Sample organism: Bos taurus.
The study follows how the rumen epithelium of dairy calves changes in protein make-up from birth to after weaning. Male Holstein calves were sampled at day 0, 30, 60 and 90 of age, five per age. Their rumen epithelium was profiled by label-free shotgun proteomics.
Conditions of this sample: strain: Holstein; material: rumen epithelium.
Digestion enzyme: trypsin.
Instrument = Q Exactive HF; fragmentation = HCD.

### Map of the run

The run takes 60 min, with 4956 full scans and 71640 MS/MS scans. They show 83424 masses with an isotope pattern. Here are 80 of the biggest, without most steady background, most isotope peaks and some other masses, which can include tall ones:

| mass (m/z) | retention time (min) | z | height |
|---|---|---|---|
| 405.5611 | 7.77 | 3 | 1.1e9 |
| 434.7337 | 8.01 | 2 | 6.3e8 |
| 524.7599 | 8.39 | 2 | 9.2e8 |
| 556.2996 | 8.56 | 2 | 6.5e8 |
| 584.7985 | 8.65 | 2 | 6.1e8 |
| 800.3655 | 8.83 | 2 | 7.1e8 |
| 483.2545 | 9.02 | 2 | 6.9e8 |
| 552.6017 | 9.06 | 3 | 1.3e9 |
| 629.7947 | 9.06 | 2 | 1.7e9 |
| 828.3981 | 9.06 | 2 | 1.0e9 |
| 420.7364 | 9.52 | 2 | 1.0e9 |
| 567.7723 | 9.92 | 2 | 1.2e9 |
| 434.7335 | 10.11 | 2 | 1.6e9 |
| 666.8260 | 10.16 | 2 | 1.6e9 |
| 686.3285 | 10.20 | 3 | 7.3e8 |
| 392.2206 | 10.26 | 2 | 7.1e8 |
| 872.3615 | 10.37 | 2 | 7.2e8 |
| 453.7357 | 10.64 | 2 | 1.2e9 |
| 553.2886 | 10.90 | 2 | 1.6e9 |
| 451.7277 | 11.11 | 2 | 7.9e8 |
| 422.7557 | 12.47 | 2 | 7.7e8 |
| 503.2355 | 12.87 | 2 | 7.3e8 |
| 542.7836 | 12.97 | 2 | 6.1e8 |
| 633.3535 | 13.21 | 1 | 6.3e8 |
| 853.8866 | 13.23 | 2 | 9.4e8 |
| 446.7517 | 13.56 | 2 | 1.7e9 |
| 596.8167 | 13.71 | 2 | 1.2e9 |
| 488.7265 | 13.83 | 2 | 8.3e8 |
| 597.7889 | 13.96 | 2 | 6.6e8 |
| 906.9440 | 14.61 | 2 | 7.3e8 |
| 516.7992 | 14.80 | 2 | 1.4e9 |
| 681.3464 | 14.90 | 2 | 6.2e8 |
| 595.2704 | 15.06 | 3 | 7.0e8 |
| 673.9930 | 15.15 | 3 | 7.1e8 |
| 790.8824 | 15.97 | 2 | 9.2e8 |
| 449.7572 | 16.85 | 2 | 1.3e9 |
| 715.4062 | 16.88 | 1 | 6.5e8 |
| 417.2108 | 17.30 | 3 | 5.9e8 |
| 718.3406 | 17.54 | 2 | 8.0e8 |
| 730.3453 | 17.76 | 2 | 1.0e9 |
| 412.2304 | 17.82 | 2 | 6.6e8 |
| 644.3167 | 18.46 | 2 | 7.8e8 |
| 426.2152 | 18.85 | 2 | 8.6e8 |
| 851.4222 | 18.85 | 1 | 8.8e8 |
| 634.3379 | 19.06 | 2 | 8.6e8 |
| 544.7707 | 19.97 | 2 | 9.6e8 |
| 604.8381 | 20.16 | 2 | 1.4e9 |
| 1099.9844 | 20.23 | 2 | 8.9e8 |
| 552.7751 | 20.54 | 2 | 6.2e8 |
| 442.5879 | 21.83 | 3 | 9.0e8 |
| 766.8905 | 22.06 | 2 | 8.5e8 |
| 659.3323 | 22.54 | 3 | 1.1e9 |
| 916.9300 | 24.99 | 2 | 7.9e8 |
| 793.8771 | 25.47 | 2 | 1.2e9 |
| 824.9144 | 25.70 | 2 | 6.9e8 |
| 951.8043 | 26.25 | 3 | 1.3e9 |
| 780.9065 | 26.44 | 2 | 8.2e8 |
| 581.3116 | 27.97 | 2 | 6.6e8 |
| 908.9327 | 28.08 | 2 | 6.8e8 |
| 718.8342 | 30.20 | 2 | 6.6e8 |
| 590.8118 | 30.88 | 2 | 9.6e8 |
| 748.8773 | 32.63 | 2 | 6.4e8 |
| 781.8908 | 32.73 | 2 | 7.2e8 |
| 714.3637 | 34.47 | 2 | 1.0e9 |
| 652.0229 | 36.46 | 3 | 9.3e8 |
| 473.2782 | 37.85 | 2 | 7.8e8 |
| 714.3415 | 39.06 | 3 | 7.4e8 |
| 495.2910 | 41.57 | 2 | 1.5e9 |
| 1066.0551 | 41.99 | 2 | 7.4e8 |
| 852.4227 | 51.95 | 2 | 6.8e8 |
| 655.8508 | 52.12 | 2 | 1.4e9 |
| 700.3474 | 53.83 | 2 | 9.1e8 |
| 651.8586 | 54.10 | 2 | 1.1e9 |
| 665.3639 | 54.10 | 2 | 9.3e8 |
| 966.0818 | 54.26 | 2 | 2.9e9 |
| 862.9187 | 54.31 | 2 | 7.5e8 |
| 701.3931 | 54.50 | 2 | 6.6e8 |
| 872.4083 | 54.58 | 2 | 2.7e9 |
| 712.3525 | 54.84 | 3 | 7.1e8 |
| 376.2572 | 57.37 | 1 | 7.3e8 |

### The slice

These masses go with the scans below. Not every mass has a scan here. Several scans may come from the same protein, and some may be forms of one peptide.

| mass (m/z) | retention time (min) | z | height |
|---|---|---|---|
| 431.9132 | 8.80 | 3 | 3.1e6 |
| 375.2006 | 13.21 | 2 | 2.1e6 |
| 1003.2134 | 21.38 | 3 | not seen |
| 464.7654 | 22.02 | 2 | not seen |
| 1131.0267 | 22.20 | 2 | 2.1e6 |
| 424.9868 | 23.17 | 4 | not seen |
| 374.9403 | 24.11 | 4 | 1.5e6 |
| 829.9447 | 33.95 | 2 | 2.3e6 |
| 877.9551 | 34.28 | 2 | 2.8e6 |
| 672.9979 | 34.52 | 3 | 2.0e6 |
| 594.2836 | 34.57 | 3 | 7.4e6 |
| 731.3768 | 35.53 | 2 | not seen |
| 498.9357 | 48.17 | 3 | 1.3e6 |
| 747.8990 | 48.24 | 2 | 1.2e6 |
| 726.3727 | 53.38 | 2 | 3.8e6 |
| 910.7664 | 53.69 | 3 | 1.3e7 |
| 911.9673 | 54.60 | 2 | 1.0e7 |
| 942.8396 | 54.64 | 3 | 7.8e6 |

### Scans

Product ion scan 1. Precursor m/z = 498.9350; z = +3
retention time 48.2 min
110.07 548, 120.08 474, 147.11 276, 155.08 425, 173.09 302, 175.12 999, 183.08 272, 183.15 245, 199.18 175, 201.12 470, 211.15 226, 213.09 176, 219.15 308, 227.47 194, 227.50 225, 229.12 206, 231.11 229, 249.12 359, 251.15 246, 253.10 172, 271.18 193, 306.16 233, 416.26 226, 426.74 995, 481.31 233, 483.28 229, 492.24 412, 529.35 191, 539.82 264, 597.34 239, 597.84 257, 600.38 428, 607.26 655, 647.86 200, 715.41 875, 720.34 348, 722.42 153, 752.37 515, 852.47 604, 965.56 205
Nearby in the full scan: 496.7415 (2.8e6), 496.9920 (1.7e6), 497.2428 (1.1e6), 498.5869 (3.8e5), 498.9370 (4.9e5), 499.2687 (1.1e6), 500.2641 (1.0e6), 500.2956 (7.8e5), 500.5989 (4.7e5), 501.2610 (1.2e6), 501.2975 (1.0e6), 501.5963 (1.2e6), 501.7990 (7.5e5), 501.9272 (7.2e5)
Explained peaks: 110.07 -> immonium H, 173.09 -> a2, 175.12 -> y1, 183.08 -> b2-18, 201.12 -> int DL-28, 229.12 -> int DL, 251.15 -> int LH, 253.10 -> int HD, 271.18 -> y2-17, 416.26 -> y3, 426.74 -> y7(2+), 483.28 -> y8(2+), 529.35 -> y4, 539.82 -> y9(2+), 597.34 -> y10(2+), 597.84 -> y10(2+) iso1, 600.38 -> y5, 647.86 -> y11(2+), 715.41 -> y6, 852.47 -> y7, 965.56 -> y8
Assignment: EATDLLHDALQIR
Estimated confidence: 0.99
Other possibilities: none

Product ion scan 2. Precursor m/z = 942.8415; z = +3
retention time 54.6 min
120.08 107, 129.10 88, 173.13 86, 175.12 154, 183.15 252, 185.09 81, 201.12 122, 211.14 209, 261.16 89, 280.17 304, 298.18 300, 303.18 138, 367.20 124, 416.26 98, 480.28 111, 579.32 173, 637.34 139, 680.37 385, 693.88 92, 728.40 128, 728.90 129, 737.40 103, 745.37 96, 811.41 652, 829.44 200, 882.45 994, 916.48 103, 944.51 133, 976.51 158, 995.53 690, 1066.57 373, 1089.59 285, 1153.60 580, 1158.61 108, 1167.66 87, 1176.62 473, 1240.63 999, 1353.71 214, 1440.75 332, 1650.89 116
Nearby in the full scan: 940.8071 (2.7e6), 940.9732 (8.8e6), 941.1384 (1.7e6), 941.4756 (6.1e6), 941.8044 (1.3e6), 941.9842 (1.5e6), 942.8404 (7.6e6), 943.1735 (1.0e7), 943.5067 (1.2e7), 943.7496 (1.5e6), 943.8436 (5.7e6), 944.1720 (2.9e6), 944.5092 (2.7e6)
Explained peaks: 120.08 -> immonium F, 173.13 -> int LS-28, 175.12 -> y1, 183.15 -> int PL-28, 185.09 -> int SP, 201.12 -> int LS, 211.14 -> int PL, 261.16 -> int IF, 280.17 -> int LSP-18, 298.18 -> int LSP, 303.18 -> y3, 416.26 -> y4, 579.32 -> y5, 637.34 -> b11(2+), 680.37 -> y6, 693.88 -> b12(2+), 728.40 -> b13-18(2+), 728.90 -> b13-18(2+) iso1, 737.40 -> b13(2+), 811.41 -> y7, 829.44 -> b7, 882.45 -> y8, 976.51 -> b8, 995.53 -> y9, 1066.57 -> y10, 1089.59 -> b9, 1153.60 -> y11, 1158.61 -> b10-18, 1176.62 -> b10, 1240.63 -> y12, 1353.71 -> y13, 1440.75 -> y14, 1650.89 -> y16
Assignment: KSEKENIFLSPLSISSALAMTYLGAR
Estimated confidence: 0.75
Other possibilities: none

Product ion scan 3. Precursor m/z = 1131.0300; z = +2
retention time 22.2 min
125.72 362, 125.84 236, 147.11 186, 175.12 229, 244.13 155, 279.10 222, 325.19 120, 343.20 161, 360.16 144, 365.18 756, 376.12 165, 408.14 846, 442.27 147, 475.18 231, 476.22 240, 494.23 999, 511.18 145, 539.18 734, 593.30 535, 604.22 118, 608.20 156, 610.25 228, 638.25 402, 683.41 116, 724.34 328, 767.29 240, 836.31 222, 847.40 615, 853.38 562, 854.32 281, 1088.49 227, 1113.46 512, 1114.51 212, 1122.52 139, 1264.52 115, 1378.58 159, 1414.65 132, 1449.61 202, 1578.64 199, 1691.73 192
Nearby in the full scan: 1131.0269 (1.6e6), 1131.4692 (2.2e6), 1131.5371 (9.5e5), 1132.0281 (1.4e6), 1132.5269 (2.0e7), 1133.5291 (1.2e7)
Explained peaks: 147.11 -> y1, 244.13 -> b2, 325.19 -> b3-18, 343.20 -> b3, 442.27 -> b4, 683.41 -> b6, 847.40 -> y7, 1122.52 -> precursor-17(2+), 1264.52 -> y10, 1378.58 -> y11, 1414.65 -> b12, 1449.61 -> y12, 1578.64 -> y13, 1691.73 -> y14
Assignment: DKVVQLEANC(cam)QEPC(cam)QDTVK
Estimated confidence: 0.99
Other possibilities: none

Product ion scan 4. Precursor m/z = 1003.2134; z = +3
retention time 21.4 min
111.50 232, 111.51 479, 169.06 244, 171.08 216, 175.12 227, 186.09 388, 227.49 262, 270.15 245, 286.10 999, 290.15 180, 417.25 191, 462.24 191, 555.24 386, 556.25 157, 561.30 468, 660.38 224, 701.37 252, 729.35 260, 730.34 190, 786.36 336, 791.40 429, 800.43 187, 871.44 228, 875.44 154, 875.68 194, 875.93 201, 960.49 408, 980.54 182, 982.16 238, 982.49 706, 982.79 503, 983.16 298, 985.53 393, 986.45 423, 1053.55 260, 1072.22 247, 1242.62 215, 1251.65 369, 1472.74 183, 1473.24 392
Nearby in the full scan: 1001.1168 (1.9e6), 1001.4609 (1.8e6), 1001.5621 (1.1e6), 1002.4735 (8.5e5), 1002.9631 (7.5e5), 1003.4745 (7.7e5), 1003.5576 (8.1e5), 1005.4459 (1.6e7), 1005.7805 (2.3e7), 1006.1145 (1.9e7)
Explained peaks: none
Assignment: no peptide assigned

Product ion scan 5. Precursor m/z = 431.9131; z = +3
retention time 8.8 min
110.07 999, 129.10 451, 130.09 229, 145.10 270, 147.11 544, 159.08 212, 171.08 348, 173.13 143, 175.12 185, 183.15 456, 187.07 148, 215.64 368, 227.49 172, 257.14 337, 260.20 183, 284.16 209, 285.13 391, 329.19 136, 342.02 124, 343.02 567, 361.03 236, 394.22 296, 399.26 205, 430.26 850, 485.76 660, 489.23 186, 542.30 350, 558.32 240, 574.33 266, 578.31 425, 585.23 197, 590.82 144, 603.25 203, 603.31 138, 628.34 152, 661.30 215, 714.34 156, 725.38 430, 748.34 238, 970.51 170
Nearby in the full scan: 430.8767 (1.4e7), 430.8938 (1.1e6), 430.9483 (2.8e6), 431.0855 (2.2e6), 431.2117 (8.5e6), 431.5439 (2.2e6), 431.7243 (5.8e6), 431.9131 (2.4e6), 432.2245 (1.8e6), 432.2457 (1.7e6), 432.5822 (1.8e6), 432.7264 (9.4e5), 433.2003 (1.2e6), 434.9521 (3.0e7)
Explained peaks: 110.07 -> immonium H, 175.12 -> y1, 183.15 -> a2, 394.22 -> y11(3+), 485.76 -> y9(2+), 542.30 -> y10(2+), 574.33 -> y5, 590.82 -> y11(2+), 970.51 -> y9
Assignment: LPISATHSSKPR
Estimated confidence: 0.90
Other possibilities: none

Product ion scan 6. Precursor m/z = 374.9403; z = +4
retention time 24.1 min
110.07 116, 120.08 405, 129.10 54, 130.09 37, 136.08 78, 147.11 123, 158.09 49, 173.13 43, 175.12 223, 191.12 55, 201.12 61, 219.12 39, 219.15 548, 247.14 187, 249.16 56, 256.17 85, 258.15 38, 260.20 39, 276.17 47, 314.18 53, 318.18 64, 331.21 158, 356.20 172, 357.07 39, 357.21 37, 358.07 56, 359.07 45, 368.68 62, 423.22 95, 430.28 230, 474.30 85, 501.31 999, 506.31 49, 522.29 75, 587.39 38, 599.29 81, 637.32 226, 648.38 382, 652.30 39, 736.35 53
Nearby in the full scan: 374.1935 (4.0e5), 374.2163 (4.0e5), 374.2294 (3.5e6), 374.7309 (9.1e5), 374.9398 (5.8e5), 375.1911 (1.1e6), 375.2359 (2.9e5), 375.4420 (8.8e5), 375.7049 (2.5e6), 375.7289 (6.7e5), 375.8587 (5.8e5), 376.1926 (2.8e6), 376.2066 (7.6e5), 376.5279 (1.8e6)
Explained peaks: 110.07 -> immonium H, 120.08 -> immonium F, 136.08 -> immonium Y, 158.09 -> y1-17, 175.12 -> y1, 368.68 -> y5(2+), 599.29 -> y4, 736.35 -> y5
Assignment: NPHTPTIHFNYR
Estimated confidence: 0.90
Other possibilities: none
Further peaks fit a co-eluting peptide: VFAVGVR (2+, m/z 374.23): 247.14 -> b2, 318.18 -> b3, 331.21 -> y3, 430.28 -> y4, 501.31 -> y5, 648.38 -> y6

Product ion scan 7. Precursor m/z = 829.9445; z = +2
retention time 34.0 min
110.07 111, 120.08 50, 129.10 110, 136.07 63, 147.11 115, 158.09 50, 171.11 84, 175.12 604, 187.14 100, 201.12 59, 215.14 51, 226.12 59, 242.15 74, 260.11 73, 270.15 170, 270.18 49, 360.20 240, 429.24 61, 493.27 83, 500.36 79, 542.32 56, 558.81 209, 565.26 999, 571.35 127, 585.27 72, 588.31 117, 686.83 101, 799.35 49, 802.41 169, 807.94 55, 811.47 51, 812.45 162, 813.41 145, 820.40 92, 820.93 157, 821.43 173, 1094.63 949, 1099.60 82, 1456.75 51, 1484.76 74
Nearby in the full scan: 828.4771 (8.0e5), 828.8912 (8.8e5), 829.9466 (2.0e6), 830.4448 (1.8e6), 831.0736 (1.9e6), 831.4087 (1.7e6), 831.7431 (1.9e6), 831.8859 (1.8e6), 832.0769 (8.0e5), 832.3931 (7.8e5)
Explained peaks: none
Assignment: no reliable match

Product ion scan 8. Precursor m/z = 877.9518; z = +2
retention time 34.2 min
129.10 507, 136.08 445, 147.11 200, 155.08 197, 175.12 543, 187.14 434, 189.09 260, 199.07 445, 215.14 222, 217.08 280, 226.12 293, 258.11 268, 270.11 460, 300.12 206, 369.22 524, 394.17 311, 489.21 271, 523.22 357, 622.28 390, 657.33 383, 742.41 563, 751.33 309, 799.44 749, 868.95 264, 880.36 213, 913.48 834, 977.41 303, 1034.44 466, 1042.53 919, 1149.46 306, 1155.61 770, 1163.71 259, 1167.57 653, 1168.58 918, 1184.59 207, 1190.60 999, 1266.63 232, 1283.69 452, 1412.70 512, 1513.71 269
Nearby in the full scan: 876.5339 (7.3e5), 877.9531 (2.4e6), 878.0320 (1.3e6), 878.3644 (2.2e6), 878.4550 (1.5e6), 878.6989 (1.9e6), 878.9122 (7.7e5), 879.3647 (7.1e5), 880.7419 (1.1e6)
Explained peaks: 175.12 -> y1, 187.14 -> a2, 215.14 -> b2, 742.41 -> y7, 799.44 -> y8, 868.95 -> precursor-18(2+), 913.48 -> y9, 1042.53 -> y10, 1155.61 -> y11, 1266.63 -> y12-17, 1283.69 -> y12, 1412.70 -> y13
Assignment: TLQEQLENGPSAQLAR
Estimated confidence: 0.99
Other possibilities: none
Further peaks fit a co-eluting peptide: DTATFGC(cam)HETYSLDGPEEVEC(cam)SK (3+, m/z 878.03): 147.11 -> y1, 217.08 -> b2, 394.17 -> y3, 523.22 -> y4, 622.28 -> y5, 751.33 -> y6, 1034.44 -> y9, 1149.46 -> y10

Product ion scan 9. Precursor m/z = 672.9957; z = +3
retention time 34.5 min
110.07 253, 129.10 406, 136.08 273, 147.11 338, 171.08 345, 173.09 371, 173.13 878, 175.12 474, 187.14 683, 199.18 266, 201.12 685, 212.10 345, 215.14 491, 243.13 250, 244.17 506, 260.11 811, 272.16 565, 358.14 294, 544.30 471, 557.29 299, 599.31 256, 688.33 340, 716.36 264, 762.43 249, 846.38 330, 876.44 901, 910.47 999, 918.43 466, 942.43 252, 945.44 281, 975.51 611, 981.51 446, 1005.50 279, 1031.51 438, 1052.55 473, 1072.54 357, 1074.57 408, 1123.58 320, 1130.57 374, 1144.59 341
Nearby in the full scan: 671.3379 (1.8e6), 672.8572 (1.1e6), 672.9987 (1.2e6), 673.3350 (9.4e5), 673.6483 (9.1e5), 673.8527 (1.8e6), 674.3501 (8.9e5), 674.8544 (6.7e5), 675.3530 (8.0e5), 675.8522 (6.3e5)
Explained peaks: 110.07 -> immonium H, 129.10 -> y1-18, 147.11 -> y1, 599.31 -> b7, 716.36 -> y6, 846.38 -> b9, 942.43 -> y8-17, 945.44 -> b10, 1072.54 -> y9
Assignment: KEGGGGISC(cam)VLQDGHVFEK
Estimated confidence: 0.90
Other possibilities: none

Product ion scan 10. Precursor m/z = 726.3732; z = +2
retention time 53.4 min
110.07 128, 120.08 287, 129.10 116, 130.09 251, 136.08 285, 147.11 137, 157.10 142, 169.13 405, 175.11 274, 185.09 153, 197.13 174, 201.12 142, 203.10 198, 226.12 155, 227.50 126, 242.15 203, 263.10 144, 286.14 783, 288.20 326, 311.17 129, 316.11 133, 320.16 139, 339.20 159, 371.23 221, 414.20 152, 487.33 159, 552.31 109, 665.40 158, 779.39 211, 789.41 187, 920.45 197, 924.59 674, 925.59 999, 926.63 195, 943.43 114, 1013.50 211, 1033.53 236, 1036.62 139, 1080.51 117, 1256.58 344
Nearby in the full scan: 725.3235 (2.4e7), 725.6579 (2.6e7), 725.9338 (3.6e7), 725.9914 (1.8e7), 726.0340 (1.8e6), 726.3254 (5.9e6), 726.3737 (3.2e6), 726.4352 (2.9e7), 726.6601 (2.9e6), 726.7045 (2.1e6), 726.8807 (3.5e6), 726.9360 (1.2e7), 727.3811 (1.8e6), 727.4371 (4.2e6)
Explained peaks: 129.10 -> a2, 136.08 -> immonium Y, 157.10 -> b2, 320.16 -> b3, 789.41 -> y7, 920.45 -> y8, 1033.53 -> y9
Assignment: GVYVLMSGLDLER
Estimated confidence: 0.70
Other possibilities: none

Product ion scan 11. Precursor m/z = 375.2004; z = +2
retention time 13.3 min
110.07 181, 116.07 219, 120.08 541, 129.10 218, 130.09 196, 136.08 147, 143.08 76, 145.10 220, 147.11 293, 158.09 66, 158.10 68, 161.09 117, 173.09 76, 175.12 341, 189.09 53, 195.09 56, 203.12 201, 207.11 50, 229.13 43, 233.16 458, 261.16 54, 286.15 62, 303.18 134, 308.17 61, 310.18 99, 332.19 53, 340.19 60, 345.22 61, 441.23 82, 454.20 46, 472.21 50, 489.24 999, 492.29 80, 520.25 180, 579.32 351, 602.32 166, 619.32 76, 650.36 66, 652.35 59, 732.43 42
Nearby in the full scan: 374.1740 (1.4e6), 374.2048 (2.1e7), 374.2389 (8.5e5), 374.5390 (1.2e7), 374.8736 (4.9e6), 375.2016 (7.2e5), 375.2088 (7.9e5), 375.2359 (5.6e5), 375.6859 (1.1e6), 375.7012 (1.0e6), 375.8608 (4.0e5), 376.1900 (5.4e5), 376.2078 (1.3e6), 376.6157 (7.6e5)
Explained peaks: 120.08 -> immonium F, 158.09 -> y1-17, 175.12 -> y1, 229.13 -> y2-17, 233.16 -> a2, 261.16 -> b2, 286.15 -> y3-17, 303.18 -> y3, 472.21 -> y5-17, 489.24 -> y5, 602.32 -> y6
Assignment: FIGEGAR
Estimated confidence: 0.55
Other possibilities: none

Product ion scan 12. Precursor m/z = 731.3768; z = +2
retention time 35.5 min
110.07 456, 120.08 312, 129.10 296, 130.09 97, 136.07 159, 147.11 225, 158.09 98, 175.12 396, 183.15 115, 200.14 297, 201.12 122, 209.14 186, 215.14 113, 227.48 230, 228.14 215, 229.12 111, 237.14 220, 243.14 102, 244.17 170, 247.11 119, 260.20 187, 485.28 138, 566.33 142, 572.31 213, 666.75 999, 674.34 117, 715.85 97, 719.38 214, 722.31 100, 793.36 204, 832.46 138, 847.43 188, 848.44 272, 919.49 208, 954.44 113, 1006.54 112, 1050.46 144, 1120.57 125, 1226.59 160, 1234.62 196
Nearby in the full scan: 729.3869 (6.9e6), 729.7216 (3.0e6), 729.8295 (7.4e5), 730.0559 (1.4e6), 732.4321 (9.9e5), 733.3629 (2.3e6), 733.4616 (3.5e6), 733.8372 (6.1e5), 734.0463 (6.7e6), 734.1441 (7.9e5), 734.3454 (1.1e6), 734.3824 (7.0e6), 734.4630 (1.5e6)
Explained peaks: 120.08 -> immonium F, 158.09 -> y1-17, 175.12 -> y1, 200.14 -> a2, 228.14 -> b2, 485.28 -> y4, 572.31 -> y5, 674.34 -> y12(2+), 719.38 -> y6, 832.46 -> y7, 919.49 -> y8, 1006.54 -> y9, 1120.57 -> y10, 1234.62 -> y11
Assignment: NLNNSSLFSPVNR
Estimated confidence: 0.99
Other possibilities: none

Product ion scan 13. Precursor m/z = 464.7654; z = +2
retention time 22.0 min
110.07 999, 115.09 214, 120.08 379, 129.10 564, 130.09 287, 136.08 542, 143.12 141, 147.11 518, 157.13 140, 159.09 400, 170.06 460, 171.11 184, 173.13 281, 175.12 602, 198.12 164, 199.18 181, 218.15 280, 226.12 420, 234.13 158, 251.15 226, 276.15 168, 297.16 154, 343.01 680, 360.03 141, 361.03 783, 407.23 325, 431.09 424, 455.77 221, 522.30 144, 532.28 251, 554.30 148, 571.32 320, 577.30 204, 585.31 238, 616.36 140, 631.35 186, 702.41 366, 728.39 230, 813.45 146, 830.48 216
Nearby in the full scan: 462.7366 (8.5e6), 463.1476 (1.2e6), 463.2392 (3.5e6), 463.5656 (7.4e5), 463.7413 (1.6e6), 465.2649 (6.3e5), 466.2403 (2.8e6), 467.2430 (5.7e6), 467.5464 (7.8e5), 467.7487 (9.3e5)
Explained peaks: none
Assignment: no peptide assigned

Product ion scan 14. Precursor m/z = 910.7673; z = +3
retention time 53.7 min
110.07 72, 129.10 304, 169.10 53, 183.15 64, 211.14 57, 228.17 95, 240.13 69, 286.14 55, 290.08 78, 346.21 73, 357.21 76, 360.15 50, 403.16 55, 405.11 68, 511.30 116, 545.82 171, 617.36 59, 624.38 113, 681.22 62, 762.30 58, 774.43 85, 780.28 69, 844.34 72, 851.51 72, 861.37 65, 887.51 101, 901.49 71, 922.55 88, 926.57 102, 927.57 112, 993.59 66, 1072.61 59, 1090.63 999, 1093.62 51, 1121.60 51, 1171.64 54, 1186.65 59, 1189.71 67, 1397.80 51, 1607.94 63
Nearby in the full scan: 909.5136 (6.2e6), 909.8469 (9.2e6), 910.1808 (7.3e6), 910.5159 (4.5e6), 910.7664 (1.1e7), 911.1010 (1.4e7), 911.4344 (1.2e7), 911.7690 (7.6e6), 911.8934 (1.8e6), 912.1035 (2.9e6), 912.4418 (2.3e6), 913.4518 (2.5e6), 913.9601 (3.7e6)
Explained peaks: 110.07 -> immonium H, 129.10 -> y1-18, 169.10 -> int PA, 240.13 -> int PAA, 290.08 -> int C(cam)E, 360.15 -> b4, 403.16 -> int C(cam)EL, 405.11 -> int EDC(cam), 511.30 -> y5, 545.82 -> y11(2+), 624.38 -> y6, 762.30 -> b7, 844.34 -> b8-17, 851.51 -> y8, 861.37 -> b8, 922.55 -> y9, 993.59 -> y10, 1090.63 -> y11, 1189.71 -> y12
Assignment: GSNTC(cam)ELVFEDC(cam)EVPAANILGHLGK
Estimated confidence: 0.90
Other possibilities: none

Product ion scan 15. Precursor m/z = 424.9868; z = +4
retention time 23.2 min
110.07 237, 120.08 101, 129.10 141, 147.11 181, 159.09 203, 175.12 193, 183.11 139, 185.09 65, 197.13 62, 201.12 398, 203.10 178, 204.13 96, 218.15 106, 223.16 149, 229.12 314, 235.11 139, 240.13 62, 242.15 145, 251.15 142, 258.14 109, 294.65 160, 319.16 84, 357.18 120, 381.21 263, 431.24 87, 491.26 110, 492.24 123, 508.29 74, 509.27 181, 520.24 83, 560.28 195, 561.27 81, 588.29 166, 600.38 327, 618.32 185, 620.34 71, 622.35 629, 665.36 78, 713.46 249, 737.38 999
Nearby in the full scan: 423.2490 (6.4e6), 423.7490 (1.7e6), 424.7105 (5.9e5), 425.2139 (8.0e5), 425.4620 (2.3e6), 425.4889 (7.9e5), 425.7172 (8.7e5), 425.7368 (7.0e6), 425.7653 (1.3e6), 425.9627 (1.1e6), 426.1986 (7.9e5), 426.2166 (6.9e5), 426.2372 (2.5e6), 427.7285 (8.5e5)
Explained peaks: none
Assignment: none found

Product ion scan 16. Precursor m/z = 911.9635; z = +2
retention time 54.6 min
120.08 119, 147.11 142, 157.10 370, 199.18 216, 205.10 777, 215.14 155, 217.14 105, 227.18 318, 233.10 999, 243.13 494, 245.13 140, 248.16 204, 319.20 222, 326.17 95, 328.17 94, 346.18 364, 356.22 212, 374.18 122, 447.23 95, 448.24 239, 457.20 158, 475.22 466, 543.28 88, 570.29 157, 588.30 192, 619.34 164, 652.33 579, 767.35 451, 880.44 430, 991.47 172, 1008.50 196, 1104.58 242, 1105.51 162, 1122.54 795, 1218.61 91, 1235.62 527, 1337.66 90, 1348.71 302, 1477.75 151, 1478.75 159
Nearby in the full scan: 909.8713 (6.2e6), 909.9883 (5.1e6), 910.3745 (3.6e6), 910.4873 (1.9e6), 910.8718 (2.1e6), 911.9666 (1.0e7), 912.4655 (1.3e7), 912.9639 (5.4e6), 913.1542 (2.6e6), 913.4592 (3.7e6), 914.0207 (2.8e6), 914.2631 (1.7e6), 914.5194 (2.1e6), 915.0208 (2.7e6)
Explained peaks: 120.08 -> immonium F, 147.11 -> y1, 199.18 -> int LL-28, 205.10 -> a2, 215.14 -> int LE-28, 217.14 -> int ML-28, 227.18 -> int LL, 233.10 -> b2, 243.13 -> int LE, 245.13 -> int ML, 248.16 -> y2, 319.20 -> y3, 328.17 -> b3-18, 346.18 -> b3, 374.18 -> int MLE, 447.23 -> a4, 448.24 -> y4, 475.22 -> b4, 570.29 -> b5-18, 588.30 -> b5, 652.33 -> y6, 767.35 -> y7, 880.44 -> y8, 991.47 -> y9-17, 1008.50 -> y9, 1105.51 -> y10-17, 1122.54 -> y10, 1218.61 -> y11-17, 1235.62 -> y11, 1348.71 -> y12, 1477.75 -> y13, 1478.75 -> y13 iso1
Assignment: TMLELLNQLDGFEATK
Estimated confidence: 0.99
Other possibilities: none

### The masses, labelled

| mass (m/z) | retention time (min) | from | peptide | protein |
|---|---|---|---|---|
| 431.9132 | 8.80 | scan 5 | LPISATHSSKPR | NUP98 |
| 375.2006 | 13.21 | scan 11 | FIGEGAR (uncertain) | PSMC5, if the peptide is right |
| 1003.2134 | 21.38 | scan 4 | not assigned | - |
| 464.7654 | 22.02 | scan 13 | not assigned | - |
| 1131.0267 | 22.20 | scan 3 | DKVVQLEANC(cam)QEPC(cam)QDTVK | FGG |
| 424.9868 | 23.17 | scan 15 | not assigned | - |
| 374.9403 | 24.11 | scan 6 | NPHTPTIHFNYR | CPOX |
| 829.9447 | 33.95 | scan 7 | not assigned | - |
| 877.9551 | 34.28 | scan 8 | TLQEQLENGPSAQLAR | RRBP1 |
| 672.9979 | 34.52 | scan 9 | KEGGGGISC(cam)VLQDGHVFEK | CPOX |
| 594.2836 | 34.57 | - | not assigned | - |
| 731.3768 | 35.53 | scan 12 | NLNNSSLFSPVNR | NUP98 |
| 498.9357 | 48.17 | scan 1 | EATDLLHDALQIR | KLC3 |
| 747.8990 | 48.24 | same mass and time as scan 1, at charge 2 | EATDLLHDALQIR | KLC3 |
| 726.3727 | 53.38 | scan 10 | GVYVLMSGLDLER (uncertain) | IVD, if the peptide is right |
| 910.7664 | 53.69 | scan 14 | GSNTC(cam)ELVFEDC(cam)EVPAANILGHLGK | IVD |
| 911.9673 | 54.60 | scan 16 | TMLELLNQLDGFEATK | PSMC5 |
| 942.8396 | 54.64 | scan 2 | KSEKENIFLSPLSISSALAMTYLGAR (uncertain) | - |

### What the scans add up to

- Scans 5 and 12: 2 peptides of Nuclear pore complex protein Nup98-Nup96 (NUP98, E1BCV4). These scans cover residues 586-598 and 1013-1024 of its 1799 residues.
- Scans 6 and 9: 2 peptides of Oxygen-dependent coproporphyrinogen-III oxidase, mitochondrial (CPOX, E1BKY9). These scans cover residues 179-197 and 246-257 of its 449 residues.